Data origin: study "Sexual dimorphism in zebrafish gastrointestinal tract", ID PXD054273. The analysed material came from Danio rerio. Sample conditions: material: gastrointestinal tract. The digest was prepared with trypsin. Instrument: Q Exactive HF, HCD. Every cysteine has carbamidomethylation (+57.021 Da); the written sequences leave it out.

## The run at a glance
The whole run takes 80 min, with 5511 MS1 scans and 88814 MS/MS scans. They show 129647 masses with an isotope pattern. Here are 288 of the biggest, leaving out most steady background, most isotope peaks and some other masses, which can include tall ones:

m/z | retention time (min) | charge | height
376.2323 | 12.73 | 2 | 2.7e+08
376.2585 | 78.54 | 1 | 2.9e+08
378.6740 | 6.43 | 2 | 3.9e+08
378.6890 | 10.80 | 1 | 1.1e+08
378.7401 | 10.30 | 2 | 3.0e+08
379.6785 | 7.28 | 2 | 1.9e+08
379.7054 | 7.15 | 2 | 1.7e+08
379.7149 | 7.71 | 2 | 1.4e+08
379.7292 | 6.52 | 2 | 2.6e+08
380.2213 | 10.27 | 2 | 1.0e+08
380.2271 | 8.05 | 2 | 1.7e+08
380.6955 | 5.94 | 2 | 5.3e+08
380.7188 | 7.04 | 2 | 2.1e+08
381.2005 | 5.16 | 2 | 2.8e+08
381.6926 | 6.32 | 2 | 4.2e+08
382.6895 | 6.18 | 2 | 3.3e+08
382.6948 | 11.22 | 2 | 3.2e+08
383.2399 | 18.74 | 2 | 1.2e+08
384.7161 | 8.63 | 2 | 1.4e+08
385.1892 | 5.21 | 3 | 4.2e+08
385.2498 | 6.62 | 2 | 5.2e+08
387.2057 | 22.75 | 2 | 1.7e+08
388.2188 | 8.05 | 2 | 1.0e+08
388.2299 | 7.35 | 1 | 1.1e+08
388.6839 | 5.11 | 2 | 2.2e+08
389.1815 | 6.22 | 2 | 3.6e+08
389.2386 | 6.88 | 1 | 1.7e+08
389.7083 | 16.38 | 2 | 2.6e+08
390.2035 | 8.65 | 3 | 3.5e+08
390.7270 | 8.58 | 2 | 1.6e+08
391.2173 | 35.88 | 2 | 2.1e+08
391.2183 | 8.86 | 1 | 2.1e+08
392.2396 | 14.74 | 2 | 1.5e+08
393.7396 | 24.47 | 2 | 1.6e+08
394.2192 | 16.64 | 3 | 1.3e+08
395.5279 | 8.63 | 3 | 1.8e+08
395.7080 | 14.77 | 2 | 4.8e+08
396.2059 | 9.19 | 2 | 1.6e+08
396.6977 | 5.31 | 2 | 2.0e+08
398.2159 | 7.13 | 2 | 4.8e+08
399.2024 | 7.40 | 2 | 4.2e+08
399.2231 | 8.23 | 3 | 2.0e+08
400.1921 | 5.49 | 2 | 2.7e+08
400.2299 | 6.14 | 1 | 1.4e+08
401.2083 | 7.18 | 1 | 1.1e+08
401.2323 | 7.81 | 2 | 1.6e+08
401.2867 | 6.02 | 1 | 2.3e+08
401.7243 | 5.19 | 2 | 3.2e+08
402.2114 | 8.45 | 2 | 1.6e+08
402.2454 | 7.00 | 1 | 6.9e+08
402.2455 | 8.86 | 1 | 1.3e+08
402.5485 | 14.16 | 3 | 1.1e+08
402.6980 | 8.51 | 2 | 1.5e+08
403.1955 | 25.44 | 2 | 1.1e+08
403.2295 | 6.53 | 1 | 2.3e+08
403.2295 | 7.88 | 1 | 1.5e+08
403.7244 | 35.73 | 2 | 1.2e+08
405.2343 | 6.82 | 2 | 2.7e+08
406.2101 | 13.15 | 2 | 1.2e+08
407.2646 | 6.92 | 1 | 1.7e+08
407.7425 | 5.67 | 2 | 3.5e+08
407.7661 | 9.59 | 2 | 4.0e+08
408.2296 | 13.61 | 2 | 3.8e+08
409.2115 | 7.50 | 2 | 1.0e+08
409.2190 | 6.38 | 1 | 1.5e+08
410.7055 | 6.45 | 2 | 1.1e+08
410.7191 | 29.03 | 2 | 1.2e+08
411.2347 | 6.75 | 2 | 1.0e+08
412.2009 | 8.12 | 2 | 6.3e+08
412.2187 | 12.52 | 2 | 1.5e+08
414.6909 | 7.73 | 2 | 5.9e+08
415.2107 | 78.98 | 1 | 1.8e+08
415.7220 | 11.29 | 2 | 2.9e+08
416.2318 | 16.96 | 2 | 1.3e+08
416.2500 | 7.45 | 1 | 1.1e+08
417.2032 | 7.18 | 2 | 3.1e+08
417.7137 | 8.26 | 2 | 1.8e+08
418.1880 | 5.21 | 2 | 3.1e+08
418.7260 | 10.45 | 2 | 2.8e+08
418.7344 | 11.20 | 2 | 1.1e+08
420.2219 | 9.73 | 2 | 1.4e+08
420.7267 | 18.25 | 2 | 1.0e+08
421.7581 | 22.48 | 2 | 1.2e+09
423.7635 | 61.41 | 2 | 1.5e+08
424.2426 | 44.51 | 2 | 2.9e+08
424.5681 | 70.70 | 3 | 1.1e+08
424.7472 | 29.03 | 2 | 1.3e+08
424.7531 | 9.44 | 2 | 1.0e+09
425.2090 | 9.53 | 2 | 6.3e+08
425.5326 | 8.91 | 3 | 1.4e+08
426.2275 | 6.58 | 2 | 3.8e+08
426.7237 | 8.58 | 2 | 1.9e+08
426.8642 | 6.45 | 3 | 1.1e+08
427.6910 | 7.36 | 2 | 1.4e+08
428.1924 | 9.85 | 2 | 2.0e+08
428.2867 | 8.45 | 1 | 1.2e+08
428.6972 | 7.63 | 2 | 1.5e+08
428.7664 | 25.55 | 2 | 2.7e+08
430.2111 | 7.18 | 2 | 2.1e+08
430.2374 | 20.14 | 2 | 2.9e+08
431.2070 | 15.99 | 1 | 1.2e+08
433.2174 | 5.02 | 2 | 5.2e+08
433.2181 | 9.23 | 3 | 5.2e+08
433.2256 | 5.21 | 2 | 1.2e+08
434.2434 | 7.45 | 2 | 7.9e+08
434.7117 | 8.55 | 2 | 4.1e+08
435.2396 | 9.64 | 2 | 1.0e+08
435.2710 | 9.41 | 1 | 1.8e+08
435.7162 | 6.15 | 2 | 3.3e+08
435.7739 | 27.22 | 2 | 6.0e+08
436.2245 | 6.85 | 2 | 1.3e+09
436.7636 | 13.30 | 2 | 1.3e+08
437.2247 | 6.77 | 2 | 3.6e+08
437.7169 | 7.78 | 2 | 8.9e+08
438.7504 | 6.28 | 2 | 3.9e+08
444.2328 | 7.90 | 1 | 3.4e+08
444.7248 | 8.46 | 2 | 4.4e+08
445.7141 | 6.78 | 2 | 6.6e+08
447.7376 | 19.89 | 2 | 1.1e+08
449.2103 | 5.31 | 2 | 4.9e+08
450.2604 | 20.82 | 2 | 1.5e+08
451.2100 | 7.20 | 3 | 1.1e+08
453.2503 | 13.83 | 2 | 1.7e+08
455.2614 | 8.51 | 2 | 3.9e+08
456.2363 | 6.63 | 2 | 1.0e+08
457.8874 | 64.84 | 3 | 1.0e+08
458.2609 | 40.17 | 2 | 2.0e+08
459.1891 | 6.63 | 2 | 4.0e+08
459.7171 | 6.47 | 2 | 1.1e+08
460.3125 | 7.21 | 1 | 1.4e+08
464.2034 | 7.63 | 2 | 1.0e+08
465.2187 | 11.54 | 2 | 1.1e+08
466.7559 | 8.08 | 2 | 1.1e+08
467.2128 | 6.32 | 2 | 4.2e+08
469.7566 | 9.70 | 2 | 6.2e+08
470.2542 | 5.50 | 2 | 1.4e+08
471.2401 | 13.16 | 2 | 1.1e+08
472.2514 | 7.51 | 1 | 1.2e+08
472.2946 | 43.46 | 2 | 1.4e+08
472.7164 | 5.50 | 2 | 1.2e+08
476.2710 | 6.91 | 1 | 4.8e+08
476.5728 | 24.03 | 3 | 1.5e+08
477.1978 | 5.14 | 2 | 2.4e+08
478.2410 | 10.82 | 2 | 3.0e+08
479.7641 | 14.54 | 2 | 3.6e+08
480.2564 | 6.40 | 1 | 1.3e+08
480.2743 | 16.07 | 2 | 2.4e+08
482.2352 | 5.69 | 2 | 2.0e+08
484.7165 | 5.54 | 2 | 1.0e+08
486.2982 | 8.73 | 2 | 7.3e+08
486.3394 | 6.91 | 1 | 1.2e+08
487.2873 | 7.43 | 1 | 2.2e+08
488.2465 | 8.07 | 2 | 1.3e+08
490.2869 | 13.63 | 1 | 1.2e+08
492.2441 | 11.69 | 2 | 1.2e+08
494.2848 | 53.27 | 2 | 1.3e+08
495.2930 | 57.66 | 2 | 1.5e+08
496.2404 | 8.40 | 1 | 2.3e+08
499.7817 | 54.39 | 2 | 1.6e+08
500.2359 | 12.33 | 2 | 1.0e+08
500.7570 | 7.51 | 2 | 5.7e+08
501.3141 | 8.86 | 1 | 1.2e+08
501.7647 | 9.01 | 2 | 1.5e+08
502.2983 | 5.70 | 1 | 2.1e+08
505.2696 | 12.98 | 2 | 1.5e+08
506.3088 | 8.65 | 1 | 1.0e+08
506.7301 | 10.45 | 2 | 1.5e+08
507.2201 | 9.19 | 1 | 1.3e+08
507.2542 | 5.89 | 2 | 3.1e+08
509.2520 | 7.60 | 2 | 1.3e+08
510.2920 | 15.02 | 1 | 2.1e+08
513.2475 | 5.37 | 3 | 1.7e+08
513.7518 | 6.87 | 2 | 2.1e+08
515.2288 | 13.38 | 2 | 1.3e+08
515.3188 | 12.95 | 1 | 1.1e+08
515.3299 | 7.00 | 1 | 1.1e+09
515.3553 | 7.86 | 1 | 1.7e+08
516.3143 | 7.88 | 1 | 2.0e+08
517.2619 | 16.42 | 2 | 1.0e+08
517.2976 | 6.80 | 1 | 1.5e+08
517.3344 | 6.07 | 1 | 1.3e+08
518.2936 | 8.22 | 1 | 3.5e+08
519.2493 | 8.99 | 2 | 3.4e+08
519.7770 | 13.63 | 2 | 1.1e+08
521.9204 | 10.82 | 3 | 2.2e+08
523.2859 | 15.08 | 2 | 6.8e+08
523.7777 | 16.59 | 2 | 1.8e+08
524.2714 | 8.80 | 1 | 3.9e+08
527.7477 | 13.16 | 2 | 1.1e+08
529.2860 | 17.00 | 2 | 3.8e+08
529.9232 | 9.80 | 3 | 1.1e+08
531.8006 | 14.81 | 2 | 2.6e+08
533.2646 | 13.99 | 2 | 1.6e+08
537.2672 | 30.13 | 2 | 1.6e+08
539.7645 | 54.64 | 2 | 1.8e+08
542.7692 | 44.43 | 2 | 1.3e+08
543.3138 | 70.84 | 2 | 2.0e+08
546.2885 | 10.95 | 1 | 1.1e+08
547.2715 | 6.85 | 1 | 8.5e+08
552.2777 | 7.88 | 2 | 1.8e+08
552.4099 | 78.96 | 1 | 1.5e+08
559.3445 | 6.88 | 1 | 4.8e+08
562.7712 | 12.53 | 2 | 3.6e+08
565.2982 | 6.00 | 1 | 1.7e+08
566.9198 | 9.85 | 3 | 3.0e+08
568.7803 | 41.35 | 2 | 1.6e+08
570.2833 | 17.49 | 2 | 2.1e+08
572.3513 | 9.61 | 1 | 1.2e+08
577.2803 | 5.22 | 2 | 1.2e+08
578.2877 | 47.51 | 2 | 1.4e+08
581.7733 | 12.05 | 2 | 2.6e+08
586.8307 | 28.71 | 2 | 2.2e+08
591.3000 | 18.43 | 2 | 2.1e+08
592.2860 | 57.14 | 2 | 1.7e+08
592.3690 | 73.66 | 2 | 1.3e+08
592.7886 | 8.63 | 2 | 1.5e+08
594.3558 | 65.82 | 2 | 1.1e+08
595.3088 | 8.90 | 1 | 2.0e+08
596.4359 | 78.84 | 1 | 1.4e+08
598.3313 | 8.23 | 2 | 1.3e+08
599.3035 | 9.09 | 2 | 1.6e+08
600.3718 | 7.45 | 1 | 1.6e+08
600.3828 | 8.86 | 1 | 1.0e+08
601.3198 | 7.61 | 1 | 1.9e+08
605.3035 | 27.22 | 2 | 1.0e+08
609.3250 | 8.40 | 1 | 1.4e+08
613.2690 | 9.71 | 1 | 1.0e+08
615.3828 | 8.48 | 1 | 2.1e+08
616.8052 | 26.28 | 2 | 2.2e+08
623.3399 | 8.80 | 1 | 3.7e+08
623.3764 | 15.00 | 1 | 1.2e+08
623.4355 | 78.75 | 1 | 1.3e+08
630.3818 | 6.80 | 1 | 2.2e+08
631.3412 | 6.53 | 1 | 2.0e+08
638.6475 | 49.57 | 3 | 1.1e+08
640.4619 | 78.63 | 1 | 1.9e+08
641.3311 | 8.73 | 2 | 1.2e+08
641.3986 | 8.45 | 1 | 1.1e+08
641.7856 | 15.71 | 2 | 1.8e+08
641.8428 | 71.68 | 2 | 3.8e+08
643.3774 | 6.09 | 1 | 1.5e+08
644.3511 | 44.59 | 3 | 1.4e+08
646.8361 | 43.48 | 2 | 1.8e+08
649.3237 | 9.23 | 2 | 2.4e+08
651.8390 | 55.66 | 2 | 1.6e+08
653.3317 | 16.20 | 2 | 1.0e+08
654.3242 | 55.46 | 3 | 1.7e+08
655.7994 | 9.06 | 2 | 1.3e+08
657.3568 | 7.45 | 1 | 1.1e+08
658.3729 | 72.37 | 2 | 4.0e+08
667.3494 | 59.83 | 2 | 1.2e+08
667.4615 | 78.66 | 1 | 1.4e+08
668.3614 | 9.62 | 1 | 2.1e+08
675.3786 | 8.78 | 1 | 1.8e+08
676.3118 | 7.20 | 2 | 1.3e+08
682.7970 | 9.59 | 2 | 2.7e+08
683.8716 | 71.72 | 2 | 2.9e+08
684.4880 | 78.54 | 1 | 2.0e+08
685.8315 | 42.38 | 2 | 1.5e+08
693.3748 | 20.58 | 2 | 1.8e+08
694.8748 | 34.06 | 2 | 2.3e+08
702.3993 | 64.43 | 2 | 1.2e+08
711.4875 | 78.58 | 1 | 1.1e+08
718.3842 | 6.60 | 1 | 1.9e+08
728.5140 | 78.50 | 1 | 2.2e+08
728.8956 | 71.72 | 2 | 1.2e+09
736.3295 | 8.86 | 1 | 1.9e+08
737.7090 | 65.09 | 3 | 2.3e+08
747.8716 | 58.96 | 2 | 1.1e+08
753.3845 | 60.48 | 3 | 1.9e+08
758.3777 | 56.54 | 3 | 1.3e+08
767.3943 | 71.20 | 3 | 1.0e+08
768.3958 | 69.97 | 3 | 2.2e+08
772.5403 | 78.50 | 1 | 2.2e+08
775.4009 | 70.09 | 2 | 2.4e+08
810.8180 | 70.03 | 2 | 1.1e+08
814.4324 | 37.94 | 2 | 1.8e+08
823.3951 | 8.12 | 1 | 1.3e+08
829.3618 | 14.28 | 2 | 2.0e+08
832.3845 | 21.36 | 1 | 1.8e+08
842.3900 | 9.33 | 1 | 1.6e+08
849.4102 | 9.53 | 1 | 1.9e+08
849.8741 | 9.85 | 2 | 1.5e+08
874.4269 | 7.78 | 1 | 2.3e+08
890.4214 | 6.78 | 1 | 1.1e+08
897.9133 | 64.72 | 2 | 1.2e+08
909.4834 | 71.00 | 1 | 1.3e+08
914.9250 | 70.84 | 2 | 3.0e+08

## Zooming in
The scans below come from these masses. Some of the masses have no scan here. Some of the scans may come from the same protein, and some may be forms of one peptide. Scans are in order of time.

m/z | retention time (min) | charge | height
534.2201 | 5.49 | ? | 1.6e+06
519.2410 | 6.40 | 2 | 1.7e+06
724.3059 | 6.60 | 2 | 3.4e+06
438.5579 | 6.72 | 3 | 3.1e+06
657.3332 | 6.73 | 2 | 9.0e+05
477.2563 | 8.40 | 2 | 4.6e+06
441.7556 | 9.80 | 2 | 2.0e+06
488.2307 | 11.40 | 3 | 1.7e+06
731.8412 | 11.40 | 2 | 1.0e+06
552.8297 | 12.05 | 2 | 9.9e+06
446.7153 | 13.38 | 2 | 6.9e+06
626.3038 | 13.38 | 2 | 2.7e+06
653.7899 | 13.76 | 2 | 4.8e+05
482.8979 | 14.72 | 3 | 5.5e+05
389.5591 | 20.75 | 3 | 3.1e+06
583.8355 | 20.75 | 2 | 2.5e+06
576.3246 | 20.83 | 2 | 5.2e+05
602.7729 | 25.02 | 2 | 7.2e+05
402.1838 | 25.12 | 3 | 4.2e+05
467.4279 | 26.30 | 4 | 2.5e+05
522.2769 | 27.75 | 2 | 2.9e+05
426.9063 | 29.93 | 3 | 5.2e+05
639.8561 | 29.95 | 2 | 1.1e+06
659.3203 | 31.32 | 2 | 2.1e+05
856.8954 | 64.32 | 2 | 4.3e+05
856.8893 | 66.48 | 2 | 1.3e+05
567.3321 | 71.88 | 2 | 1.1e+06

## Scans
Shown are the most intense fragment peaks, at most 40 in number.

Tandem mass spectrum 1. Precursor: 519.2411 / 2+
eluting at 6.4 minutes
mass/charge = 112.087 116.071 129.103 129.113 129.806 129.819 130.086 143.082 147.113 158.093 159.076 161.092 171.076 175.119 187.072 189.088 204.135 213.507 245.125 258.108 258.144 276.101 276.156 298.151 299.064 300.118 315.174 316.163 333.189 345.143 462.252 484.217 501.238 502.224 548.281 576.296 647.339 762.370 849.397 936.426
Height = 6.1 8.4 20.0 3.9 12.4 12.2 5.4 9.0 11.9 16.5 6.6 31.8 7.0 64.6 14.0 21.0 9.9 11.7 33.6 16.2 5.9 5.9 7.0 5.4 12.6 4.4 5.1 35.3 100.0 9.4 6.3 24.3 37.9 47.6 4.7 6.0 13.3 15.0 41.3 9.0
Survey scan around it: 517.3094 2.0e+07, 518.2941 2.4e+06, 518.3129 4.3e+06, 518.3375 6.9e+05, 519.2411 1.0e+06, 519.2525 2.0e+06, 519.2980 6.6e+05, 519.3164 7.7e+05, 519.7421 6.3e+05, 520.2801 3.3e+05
Ions assigned:
147.113: y1
276.156: y2
576.296: y5
647.339: y6
762.370: y7
849.397: y8
936.426: y9
189.088: b2
129.103: y1-H2O
130.086: y1-NH3
258.144: y2-H2O
171.076: b2-H2O
258.108: b3-H2O
161.092: a2
Sequences that fit: {"TSSDANSVEK": "99%"}
From: Exportin-1 (xpo1a, A0AC58FXK8)

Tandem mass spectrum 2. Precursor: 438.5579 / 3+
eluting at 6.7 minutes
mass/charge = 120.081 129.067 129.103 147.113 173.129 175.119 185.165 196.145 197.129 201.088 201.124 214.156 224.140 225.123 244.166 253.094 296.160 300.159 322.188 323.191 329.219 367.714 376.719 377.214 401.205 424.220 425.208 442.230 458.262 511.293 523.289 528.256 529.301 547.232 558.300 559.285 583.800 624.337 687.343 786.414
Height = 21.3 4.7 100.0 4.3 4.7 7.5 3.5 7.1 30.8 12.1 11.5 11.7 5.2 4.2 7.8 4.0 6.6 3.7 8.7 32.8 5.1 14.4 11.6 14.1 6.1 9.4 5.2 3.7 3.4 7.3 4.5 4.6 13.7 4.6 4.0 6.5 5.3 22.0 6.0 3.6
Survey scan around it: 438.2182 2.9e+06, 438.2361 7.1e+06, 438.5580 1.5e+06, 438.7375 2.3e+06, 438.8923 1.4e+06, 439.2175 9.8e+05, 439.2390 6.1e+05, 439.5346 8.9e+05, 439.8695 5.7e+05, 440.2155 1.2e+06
Ions assigned:
147.113: y1
244.166: y2
559.285: y5
687.343: y6
786.414: y7
583.800: y10(2+)
528.256: b4
129.103: y1-H2O
120.081: immonium F
Sequences that fit: {"FKDHVQSNNPK": "90%"}
From: Pre-mRNA-processing factor 39 (prpf39, Q1JPZ7)

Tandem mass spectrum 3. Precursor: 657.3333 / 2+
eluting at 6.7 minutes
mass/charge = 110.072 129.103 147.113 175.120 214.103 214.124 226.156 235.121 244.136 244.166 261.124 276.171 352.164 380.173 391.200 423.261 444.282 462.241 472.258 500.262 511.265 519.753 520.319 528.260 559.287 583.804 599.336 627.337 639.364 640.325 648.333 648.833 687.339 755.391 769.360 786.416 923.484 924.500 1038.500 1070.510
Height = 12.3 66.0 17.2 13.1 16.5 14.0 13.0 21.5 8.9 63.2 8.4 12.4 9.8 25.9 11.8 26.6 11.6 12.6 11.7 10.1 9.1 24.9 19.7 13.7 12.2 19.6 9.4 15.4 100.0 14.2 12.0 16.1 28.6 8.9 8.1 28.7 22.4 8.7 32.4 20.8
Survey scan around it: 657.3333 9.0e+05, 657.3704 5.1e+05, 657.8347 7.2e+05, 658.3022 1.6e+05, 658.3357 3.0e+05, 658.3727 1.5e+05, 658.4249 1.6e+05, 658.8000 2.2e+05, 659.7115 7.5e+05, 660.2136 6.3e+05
The same neutral mass as scan 2, at another charge and at about the same time. The peaks in common include scan 2's b4, y1, y2, y5, y6, y7 and y10(2+).
Ions assigned:
147.113: y1
244.166: y2
472.258: y4
559.287: y5
687.339: y6
786.416: y7
923.484: y8
462.241: y8(2+)
1038.500: y9
519.753: y9(2+)
583.804: y10(2+)
276.171: b2
391.200: b3
528.260: b4
627.337: b5
755.391: b6
1070.510: b9
129.103: y1-H2O
226.156: y2-H2O
500.262: a4
599.336: a5
648.333: precursor-H2O(2+)
648.833: precursor-NH3(2+)
352.164: internal DHV
110.072: immonium H
Sequences that fit: {"FKDHVQSNNPK": "99%"}
From: Pre-mRNA-processing factor 39 (prpf39, Q1JPZ7)

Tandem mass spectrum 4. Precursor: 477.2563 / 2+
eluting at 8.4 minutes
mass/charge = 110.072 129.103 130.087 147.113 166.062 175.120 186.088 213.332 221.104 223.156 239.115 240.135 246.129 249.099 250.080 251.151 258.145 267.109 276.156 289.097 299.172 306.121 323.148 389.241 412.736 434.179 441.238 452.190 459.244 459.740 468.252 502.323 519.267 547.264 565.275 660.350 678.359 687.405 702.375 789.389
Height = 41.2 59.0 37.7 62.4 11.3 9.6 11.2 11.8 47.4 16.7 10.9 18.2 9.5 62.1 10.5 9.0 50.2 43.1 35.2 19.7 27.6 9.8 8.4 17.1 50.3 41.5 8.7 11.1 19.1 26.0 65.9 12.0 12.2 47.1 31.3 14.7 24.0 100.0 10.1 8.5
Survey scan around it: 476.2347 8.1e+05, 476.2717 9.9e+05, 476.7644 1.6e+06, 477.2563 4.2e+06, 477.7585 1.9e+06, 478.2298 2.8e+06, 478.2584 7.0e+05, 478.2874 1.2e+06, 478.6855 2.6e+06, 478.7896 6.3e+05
Ions assigned:
147.113: y1
276.156: y2
389.241: y3
502.323: y4
687.405: y6
412.736: y7(2+)
267.109: b2
452.190: b4
565.275: b5
678.359: b6
129.103: y1-H2O
130.087: y1-NH3
258.145: y2-H2O
249.099: b2-H2O
306.121: b3-H2O
434.179: b4-H2O
547.264: b5-H2O
660.350: b6-H2O
789.389: b7-H2O
239.115: a2
468.252: precursor-H2O(2+)
186.088: internal GQ
299.172: internal GQL
323.148: internal HGQ
110.072: immonium H
Sequences that fit: {"EHGQLIEK": "99%"}
From: Exportin-1 (xpo1a, A0AC58FXK8)

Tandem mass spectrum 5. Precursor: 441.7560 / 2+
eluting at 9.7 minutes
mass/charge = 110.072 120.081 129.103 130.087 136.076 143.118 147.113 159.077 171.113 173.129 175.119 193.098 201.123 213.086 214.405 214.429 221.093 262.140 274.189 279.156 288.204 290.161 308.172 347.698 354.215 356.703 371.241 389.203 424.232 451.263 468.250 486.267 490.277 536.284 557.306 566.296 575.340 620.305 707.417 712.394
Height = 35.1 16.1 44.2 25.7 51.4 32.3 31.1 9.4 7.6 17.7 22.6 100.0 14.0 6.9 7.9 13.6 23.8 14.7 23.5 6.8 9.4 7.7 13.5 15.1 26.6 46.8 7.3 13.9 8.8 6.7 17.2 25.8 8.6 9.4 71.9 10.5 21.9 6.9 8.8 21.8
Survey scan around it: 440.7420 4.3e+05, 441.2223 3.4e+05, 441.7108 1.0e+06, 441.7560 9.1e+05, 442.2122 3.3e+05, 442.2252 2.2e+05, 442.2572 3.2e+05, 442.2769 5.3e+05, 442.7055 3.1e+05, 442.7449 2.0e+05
Ions assigned:
147.113: y1
262.140: y2
575.340: y5
712.394: y6
356.703: y6(2+)
171.113: b2
308.172: b3
129.103: y1-H2O
130.087: y1-NH3
347.698: y6-H2O(2+)
290.161: b3-H2O
490.277: b5-H2O
143.118: a2
110.072: immonium H
Sequences that fit: {"AVHSIIDK": "98%"}
From: Polypeptide N-acetylgalactosaminyltransferase (galnt8a.1, A0A8M9PHA4)

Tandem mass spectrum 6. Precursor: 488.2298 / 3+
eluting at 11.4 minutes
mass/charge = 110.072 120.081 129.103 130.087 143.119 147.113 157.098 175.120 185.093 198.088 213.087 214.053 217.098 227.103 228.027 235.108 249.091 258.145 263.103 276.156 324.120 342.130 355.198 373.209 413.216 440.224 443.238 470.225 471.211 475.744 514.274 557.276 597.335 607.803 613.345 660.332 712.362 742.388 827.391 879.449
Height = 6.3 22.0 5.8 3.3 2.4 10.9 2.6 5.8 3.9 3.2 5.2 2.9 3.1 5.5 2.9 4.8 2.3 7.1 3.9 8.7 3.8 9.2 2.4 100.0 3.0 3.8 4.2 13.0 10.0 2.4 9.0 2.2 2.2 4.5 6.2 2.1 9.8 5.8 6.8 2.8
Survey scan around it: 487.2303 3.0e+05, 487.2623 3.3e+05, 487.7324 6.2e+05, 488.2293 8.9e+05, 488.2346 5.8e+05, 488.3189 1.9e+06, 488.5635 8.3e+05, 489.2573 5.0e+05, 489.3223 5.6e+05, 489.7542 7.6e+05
Ions assigned:
175.120: y1
443.238: y4
514.274: y5
613.345: y6
742.388: y7
879.449: y8
440.224: y8(2+)
475.744: y9(2+)
557.276: y10(2+)
607.803: y11(2+)
249.091: b2
185.093: b2-CH4SO
110.072: immonium H
Sequences that fit: {"TM(ox)TYAHEVAGPNR": "99%"}
From: Pyridoxal kinase (pdxka, A0A8M9QJU9)

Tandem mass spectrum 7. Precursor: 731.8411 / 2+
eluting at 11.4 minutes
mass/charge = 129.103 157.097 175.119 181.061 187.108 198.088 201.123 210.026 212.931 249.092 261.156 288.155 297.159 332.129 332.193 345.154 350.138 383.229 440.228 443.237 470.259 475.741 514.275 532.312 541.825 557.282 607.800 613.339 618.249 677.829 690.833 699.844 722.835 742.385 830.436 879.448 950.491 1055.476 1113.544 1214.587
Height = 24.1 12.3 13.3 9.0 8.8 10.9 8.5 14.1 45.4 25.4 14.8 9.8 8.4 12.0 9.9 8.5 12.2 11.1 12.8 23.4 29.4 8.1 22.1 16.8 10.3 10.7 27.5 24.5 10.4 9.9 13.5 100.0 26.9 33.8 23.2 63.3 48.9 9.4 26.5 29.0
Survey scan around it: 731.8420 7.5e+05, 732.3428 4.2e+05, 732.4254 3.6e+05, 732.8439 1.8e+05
Same neutral mass as scan 6, at another charge and at about the same time. The peaks in common include that scan's y5, y6, y7, y8, y8(2+), y9(2+), y10(2+) and y11(2+).
Ions assigned:
175.119: y1
443.237: y4
514.275: y5
613.339: y6
742.385: y7
879.448: y8
440.228: y8(2+)
950.491: y9
475.741: y9(2+)
1113.544: y10
557.282: y10(2+)
1214.587: y11
607.800: y11(2+)
249.092: b2
350.138: b3
332.129: b3-H2O
699.844: precursor-CH4SO(2+)
722.835: precursor-H2O(2+)
Sequences that fit: {"TM(ox)TYAHEVAGPNR": "99%"}
From: Pyridoxal kinase (pdxka, A0A8M9QJU9)

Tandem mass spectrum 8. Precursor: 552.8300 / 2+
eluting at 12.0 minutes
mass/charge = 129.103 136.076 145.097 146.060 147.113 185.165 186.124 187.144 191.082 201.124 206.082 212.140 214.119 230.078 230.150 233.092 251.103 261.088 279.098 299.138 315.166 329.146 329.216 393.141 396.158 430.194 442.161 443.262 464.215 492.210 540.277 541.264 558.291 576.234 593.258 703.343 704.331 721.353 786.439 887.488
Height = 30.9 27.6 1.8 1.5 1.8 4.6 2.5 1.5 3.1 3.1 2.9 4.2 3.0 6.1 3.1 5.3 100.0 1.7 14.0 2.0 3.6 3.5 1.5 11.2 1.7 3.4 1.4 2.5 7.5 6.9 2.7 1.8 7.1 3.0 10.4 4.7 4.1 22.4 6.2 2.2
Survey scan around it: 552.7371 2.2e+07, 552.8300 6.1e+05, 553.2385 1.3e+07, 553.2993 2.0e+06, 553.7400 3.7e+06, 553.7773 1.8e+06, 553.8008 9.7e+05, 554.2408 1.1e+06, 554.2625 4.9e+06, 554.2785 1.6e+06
Ions assigned:
147.113: y1
129.103: y1-H2O
145.097: a2
Sequences that fit: {"TASVLHHVIK": "60%"}
From: Pyridoxal kinase (pdxka, A0A8M9QJU9), if the peptide is right

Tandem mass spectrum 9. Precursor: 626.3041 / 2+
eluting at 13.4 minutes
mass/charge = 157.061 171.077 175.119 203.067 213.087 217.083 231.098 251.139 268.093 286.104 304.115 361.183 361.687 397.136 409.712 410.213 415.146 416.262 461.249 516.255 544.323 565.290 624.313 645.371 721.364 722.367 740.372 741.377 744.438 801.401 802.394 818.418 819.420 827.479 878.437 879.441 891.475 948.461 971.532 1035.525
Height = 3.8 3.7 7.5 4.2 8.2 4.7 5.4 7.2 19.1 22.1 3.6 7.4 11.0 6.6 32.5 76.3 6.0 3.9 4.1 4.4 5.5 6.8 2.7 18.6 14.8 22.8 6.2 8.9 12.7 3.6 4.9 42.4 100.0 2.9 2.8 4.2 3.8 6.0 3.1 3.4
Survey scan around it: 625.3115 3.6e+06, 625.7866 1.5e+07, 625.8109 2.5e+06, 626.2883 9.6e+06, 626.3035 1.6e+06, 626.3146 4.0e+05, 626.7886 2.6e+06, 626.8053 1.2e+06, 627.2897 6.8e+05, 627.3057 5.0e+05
Ions assigned:
175.119: y1
416.262: y3
544.323: y4
645.371: y5
744.438: y6
891.475: y7
1035.525: y9
217.083: b2
827.479: y7-CH4SO
971.532: y9-CH4SO
Sequences that fit: {"TDGSM(ox)VTQQIR": "90%"}
From: Pyridoxal kinase (pdxka, A0A8M9QJU9)

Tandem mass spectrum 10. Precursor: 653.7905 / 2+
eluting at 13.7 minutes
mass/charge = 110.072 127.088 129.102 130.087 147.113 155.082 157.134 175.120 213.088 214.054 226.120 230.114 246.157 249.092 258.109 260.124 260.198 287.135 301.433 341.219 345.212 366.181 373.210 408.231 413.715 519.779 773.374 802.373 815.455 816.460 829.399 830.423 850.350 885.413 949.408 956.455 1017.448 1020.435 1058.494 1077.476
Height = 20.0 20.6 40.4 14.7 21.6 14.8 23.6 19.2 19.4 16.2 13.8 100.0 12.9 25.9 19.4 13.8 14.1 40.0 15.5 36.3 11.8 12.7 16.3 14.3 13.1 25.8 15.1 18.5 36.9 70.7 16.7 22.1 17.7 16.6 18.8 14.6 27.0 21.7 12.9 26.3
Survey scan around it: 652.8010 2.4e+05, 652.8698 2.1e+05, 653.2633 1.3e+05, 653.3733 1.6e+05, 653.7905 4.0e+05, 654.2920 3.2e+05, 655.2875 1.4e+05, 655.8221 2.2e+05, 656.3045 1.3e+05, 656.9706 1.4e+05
Against scan 7, this peptide measures about 156.10 Da lighter. The peaks in common include scan 7's b2. Shifted by that mass: scan 7's y4 to 287.135 (y3 here), y11 to 1058.494 (y10 here).
Ions assigned:
230.114: y2
287.135: y3
1058.494: y10
249.092: b2
850.350: b7
949.408: b8
1020.435: b9
1077.476: b10
213.088: y2-NH3
885.413: b8-CH4SO
956.455: b9-CH4SO
226.120: internal AGP
366.181: internal HEV
110.072: immonium H
Sequences that fit: {"TM(ox)TYAHEVAGPN": "70%"}
From: Pyridoxal kinase (pdxka, A0A8M9QJU9), if the peptide is right

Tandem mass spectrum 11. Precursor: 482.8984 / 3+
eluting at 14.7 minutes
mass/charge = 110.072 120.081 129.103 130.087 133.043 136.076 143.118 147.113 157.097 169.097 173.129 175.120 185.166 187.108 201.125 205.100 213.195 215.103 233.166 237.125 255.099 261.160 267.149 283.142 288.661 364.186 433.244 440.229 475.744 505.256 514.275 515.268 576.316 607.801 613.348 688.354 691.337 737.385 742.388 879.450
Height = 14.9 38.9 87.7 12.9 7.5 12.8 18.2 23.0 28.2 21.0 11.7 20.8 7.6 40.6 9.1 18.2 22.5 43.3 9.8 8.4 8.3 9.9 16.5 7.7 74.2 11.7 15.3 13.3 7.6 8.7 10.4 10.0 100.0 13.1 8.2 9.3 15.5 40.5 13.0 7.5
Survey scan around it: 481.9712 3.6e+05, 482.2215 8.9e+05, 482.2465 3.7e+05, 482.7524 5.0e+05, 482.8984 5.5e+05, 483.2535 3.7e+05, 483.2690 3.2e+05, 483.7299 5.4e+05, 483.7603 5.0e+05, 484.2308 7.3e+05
Against scan 6, this peptide measures about 15.99 Da lighter. The peaks in common include scan 6's y1, y5, y6, y7, y8, y8(2+), y9(2+) and y11(2+).
Ions assigned:
175.120: y1
514.275: y5
613.348: y6
742.388: y7
879.450: y8
440.229: y8(2+)
475.744: y9(2+)
607.801: y11(2+)
205.100: a2
110.072: immonium H
136.076: immonium Y
Sequences that fit: {"TMTYAHEVAGPNR": "99%"}
From: Pyridoxal kinase (pdxka, A0A8M9QJU9)

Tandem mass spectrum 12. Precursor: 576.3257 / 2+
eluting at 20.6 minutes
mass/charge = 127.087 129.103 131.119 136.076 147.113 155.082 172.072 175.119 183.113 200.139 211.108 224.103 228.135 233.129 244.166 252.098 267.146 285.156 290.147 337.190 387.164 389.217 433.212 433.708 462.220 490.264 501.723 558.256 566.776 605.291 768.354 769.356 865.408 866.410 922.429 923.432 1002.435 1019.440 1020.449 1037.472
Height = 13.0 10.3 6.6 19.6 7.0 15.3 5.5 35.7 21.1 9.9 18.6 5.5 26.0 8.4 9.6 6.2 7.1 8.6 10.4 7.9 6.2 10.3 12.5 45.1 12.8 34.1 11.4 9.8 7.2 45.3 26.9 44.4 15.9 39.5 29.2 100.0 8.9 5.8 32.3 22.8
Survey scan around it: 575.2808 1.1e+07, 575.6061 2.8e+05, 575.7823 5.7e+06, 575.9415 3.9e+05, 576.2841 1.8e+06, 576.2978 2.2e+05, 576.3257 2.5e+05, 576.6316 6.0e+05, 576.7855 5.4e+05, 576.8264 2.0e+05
Ions assigned:
147.113: y1
244.166: y2
129.103: y1-H2O
Sequences that fit: {"LGSHITGEIPK": "60%"}
From: Exportin-1 (xpo1a, A0AC58FXK8), if the peptide is right
Further peaks fit a co-eluting peptide: LNGPYDTVDR, 2+, precursor 575.28. Ions: y1 175.119, b2 228.135, b3 285.156, y2 290.147, y3 389.217, y4 490.264, y5 605.291, y6 768.354, y7 865.408, y8 922.429

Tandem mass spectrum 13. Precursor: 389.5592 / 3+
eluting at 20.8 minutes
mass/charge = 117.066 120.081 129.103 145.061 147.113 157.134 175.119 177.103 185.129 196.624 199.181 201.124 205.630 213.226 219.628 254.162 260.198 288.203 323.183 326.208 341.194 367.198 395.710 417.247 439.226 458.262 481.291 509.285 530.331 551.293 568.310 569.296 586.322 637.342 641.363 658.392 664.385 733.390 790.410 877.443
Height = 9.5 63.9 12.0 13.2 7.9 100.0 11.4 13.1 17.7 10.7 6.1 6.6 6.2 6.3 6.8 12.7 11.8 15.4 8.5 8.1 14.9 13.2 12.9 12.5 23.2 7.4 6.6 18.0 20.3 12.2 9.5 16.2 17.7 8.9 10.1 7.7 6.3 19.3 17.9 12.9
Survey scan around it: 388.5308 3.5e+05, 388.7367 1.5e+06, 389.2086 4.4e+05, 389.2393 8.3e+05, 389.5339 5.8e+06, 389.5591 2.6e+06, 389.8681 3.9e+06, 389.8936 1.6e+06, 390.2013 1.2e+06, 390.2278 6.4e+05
Ions assigned:
175.119: y1
288.203: y2
417.247: y3
530.331: y4
658.392: y5
254.162: b2
341.194: b3
219.628: b4(2+)
509.285: b5
637.342: b6
641.363: y5-NH3
323.183: b3-H2O
481.291: a5
Sequences that fit: {"RPSPAQLELR": "99%"}
From: Pyridoxal kinase (pdxka, A0A8M9QJU9)

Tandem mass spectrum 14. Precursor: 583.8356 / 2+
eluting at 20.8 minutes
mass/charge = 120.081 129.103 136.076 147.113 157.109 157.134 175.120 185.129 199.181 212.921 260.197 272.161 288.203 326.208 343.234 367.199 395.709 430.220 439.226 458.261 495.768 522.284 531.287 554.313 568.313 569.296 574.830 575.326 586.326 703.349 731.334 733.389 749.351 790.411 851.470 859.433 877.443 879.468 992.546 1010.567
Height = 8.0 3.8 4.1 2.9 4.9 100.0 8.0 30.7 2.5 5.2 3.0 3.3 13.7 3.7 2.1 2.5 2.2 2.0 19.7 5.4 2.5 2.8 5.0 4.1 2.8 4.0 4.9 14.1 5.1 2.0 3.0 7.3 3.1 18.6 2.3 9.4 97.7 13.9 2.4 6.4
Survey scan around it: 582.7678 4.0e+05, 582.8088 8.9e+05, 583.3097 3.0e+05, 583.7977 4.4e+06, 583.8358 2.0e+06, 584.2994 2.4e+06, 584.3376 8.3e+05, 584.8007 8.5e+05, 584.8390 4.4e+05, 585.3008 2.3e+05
Ions assigned:
175.120: y1
288.203: y2
1010.567: y9
879.468: b8
992.546: b9
157.109: y1-H2O
733.389: b7-NH3
367.199: b7-NH3(2+)
851.470: a8
574.830: precursor-H2O(2+)
575.326: precursor-NH3(2+)
Sequences that fit: {"RPSPAQLELR": "90%"}
From: Pyridoxal kinase (pdxka, A0A8M9QJU9)

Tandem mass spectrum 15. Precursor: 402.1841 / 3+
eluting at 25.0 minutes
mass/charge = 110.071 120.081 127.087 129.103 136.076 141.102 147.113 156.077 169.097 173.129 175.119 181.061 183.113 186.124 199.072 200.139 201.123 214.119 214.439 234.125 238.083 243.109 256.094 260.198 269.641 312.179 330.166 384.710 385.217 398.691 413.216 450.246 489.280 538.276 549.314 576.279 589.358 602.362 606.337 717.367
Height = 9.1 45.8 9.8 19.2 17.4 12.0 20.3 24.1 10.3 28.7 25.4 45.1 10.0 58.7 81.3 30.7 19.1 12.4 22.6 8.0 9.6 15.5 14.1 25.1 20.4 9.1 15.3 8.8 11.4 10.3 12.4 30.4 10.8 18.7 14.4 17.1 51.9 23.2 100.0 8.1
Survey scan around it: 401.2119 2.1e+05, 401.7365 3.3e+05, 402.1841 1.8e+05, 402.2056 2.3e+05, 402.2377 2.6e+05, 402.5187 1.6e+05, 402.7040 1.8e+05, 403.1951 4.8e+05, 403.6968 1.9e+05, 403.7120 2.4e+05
Ions assigned:
175.119: y1
312.179: y2
538.276: y4
269.641: y4(2+)
398.691: y6-H2O(2+)
234.125: a2
110.071: immonium H
120.081: immonium F
Sequences that fit: {"NFEEFPEHR": "90%"}
From: Exportin-1 (xpo1a, A0AC58FXK8)

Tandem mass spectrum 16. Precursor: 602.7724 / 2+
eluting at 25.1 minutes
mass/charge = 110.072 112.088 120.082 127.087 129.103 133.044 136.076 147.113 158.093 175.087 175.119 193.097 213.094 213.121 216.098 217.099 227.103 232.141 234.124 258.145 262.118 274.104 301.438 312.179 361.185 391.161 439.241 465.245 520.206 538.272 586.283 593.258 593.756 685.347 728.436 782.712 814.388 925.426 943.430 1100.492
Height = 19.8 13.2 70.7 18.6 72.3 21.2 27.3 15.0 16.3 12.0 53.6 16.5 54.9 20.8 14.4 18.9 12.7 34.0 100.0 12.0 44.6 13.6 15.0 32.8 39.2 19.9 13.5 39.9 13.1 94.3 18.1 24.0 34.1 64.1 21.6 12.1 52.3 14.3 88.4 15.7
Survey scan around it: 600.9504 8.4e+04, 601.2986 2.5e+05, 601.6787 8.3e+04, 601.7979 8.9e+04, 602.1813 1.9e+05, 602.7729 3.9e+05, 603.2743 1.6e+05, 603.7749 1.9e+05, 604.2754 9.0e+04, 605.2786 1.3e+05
The same neutral mass as scan 15, at another charge and at about the same time. Shared peaks include scan 15's y1, y2 and y4.
Ions assigned:
175.119: y1
312.179: y2
538.272: y4
685.347: y5
814.388: y6
943.430: y7
262.118: b2
391.161: b3
520.206: b4
158.093: y1-NH3
925.426: y7-H2O
234.124: a2
227.103: internal PE
110.072: immonium H
112.088: immonium R-NH3
120.082: immonium F
Sequences that fit: {"NFEEFPEHR": "99%"}
From: Exportin-1 (xpo1a, A0AC58FXK8)

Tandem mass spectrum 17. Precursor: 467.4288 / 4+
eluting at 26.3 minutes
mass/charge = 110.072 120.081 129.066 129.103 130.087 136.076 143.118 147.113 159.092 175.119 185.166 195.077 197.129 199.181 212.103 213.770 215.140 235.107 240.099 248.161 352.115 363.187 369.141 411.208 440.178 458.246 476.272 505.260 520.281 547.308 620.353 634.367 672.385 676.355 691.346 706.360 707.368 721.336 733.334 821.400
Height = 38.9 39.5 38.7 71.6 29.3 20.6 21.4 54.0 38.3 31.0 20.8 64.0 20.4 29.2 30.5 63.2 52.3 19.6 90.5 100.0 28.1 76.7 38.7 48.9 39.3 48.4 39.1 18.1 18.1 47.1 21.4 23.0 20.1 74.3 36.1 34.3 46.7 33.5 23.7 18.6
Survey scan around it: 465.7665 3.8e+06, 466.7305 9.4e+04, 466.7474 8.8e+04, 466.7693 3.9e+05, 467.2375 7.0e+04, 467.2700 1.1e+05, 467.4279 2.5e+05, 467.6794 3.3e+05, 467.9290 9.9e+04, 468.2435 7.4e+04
Ions assigned: none
Sequences that fit: none found

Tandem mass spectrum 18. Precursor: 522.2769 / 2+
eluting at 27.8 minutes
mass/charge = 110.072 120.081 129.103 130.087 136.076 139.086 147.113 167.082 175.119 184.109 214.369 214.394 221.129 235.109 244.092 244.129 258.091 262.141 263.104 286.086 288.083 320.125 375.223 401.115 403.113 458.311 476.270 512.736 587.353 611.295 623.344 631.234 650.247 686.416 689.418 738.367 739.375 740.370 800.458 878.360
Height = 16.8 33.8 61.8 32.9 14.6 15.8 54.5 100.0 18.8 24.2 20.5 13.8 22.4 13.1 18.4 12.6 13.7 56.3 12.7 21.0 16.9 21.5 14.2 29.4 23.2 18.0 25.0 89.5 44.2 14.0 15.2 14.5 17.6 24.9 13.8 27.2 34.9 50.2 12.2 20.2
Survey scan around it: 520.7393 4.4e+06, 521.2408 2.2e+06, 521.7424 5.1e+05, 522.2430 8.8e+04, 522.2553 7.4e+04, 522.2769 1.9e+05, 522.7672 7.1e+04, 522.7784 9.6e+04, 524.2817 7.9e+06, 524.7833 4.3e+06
Ions assigned:
175.119: y1
458.311: y4
587.353: y5
686.416: y6
800.458: y7
244.092: b3
Sequences that fit: {"GGENVELGIR": "90%"}
From: Polypeptide N-acetylgalactosaminyltransferase (galnt8a.1, A0A8M9PHA4)

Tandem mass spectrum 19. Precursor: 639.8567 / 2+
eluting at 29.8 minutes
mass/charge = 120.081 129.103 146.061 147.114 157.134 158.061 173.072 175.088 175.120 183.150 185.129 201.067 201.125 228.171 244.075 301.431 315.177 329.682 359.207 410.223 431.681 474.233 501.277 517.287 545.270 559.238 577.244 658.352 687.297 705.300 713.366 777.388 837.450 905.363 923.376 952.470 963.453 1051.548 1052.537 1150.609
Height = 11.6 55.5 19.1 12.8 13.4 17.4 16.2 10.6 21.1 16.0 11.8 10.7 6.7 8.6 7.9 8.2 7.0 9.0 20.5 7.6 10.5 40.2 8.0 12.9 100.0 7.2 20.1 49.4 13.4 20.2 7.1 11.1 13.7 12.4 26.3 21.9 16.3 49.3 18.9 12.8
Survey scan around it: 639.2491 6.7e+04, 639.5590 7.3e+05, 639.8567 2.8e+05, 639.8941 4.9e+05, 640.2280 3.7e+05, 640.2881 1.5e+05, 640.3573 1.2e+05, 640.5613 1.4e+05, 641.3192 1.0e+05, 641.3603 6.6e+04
Ions assigned:
175.120: y1
837.450: y7
952.470: y8
1051.548: y9
1150.609: y10
228.171: b2
410.223: y7-H2O(2+)
Sequences that fit: {"KVVDSAYEVIR": "99%"}
From: L-lactate dehydrogenase B-B chain (ldhbb, Q6DGK2)

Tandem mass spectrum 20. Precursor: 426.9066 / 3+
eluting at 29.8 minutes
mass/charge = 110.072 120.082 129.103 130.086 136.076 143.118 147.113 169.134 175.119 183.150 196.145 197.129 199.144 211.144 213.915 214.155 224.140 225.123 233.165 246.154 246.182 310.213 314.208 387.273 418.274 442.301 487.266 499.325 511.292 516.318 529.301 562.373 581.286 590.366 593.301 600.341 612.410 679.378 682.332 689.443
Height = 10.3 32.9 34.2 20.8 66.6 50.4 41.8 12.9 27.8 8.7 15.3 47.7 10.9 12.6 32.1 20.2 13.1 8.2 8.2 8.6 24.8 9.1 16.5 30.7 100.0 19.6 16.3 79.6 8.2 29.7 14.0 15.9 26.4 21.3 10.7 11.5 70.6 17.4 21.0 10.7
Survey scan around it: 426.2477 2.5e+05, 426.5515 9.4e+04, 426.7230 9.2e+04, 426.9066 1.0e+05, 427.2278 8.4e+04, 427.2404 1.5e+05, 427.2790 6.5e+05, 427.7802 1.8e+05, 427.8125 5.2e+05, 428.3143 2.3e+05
Ions assigned:
175.119: y1
387.273: y3
516.318: y4
679.378: y5
529.301: b5
600.341: b6
211.144: b2-NH3
310.213: b3-NH3
511.292: b5-H2O
136.076: immonium Y
Sequences that fit: {"KVVDSAYEVIR": "99%"}
From: L-lactate dehydrogenase B-B chain (ldhbb, Q6DGK2)

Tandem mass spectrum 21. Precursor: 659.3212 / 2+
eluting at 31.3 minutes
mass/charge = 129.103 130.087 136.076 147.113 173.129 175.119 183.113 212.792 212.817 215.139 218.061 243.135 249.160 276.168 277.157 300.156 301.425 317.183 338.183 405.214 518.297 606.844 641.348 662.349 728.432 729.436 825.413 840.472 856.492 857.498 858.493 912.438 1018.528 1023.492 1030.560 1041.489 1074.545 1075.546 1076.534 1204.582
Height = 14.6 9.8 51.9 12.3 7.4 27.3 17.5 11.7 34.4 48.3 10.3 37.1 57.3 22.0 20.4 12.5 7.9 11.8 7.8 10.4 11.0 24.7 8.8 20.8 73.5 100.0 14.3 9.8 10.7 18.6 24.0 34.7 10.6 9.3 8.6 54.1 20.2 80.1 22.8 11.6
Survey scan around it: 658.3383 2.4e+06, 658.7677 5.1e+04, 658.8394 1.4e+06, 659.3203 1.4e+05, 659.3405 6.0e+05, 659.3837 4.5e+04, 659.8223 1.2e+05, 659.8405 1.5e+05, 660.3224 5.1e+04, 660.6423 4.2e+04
Ions assigned:
175.119: y1
662.349: y6
825.413: y7
912.438: y8
1041.489: y9
277.157: b2
249.160: a2
300.156: internal EAV
136.076: immonium Y
Sequences that fit: {"YLESYSTEAVR": "99%"}
From: Pre-mRNA-processing factor 39 (prpf39, Q1JPZ7)

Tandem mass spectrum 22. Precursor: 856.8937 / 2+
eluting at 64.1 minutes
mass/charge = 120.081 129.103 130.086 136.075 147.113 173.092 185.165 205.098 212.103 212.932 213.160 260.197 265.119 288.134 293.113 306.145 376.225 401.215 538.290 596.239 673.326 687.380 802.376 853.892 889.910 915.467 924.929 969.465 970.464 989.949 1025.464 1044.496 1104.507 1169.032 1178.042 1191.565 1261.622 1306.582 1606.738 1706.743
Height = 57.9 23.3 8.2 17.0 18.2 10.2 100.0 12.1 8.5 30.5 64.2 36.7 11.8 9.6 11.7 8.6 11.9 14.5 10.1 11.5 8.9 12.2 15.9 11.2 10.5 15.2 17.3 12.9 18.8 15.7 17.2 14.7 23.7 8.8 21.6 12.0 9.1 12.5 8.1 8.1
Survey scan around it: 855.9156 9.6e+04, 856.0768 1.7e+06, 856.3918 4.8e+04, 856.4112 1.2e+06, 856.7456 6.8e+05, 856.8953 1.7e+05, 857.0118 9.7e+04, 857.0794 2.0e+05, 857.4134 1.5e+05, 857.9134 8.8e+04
Ions assigned:
401.215: y3
673.326: y6
802.376: y7
1044.496: y9
1191.565: y10
1306.582: y11
293.113: b2
265.119: a2
120.081: immonium F
136.075: immonium Y
Sequences that fit: {"EYLDFELENGTPER picked at isotope +1": "99%"}
From: Pre-mRNA-processing factor 39 (prpf39, Q1JPZ7)

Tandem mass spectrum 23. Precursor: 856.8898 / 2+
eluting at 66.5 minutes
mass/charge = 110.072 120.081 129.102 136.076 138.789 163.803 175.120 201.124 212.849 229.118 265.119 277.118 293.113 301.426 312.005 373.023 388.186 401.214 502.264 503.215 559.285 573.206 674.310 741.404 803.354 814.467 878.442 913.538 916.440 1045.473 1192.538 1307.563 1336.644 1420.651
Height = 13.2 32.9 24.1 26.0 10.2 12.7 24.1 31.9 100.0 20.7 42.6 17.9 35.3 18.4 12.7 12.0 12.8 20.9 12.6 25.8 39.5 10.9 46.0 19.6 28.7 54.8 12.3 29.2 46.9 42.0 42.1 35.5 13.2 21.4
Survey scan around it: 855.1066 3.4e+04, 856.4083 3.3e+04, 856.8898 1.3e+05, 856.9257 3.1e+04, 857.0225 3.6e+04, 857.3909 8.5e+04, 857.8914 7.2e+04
Ions assigned:
175.120: y1
401.214: y3
502.264: y4
559.285: y5
674.310: y6
803.354: y7
916.440: y8
1045.473: y9
1192.538: y10
1307.563: y11
1420.651: y12
293.113: b2
388.186: b3-H2O
503.215: b4-H2O
265.119: a2
201.124: internal LD-CO
229.118: internal LD
277.118: internal FE
120.081: immonium F
136.076: immonium Y
Sequences that fit: {"EYLDFELEN(deam)GTPER": "99%"}
From: Pre-mRNA-processing factor 39 (prpf39, Q1JPZ7)

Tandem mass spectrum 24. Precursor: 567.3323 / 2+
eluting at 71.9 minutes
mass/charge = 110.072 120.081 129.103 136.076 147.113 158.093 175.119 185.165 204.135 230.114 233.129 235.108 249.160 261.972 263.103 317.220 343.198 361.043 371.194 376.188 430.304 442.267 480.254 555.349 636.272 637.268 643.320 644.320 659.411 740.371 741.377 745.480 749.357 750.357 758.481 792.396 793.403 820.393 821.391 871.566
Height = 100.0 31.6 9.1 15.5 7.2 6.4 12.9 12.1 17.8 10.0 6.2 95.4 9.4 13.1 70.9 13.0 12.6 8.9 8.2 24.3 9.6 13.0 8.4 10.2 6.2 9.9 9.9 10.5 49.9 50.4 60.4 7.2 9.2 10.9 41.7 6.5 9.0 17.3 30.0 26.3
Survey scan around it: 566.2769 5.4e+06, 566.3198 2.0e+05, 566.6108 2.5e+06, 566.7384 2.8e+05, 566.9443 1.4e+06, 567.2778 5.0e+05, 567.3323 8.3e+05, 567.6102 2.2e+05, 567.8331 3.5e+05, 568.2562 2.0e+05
Ions assigned:
147.113: y1
204.135: y2
317.220: y3
430.304: y4
659.411: y6
758.481: y7
871.566: y8
263.103: b2
376.188: b3
129.103: y1-H2O
235.108: a2
230.114: internal TQ
343.198: internal TQL
442.267: internal LVTQ
120.081: immonium F
Sequences that fit: {"DFLVTQLIGK": "99%"}
From: Large ribosomal subunit protein mL44 (mrpl44, F1RB48)

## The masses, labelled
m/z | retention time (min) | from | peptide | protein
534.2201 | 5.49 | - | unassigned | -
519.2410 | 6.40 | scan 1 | TSSDANSVEK | xpo1a
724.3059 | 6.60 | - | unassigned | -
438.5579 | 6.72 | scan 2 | FKDHVQSNNPK | prpf39
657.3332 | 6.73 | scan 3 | FKDHVQSNNPK | prpf39
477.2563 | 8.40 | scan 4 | EHGQLIEK | xpo1a
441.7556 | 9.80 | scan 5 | AVHSIIDK | galnt8a.1
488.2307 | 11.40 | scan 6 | TM(ox)TYAHEVAGPNR | pdxka
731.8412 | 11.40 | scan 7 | TM(ox)TYAHEVAGPNR | pdxka
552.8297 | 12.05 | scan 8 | TASVLHHVIK (uncertain) | pdxka, if the peptide is right
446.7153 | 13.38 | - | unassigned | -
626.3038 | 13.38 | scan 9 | TDGSM(ox)VTQQIR | pdxka
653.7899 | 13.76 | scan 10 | TM(ox)TYAHEVAGPN (uncertain) | pdxka, if the peptide is right
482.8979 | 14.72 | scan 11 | TMTYAHEVAGPNR | pdxka
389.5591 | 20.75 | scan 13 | RPSPAQLELR | pdxka
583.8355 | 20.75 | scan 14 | RPSPAQLELR | pdxka
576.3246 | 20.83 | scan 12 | LGSHITGEIPK (uncertain) | xpo1a, if the peptide is right
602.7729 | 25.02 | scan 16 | NFEEFPEHR | xpo1a
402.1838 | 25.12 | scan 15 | NFEEFPEHR | xpo1a
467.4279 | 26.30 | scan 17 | unassigned | -
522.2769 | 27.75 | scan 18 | GGENVELGIR | galnt8a.1
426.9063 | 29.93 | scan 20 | KVVDSAYEVIR | ldhbb
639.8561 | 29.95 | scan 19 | KVVDSAYEVIR | ldhbb
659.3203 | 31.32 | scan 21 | YLESYSTEAVR | prpf39
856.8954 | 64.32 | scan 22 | EYLDFELENGTPER picked at isotope +1 | prpf39
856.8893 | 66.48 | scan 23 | EYLDFELEN(deam)GTPER | prpf39
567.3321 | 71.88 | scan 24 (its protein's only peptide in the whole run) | DFLVTQLIGK | mrpl44 (rests on one peptide)

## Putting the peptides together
- Scans 1, 4, 15 and 16: 3 peptides of Exportin-1 (xpo1a, A0AC58FXK8). These scans cover residues 113-122, 332-339 and 837-845 of its 1071 residues. Scan 12 may belong here too.
- Scans 2, 3, 21, 22 and 23: 3 peptides of Pre-mRNA-processing factor 39 (prpf39, Q1JPZ7). These scans cover residues 318-328, 433-446 and 471-481 of its 752 residues.
- Scans 5 and 18: 2 peptides of Polypeptide N-acetylgalactosaminyltransferase (galnt8a.1, A0A8M9PHA4). These scans cover residues 166-173 and 348-357 of its 597 residues.
- Scans 6, 7, 9, 11, 13 and 14: 3 peptides of Pyridoxal kinase (pdxka, A0A8M9QJU9). These scans cover residues 204-214 and 263-285 of its 340 residues. Scans 8 and 10 may belong here too.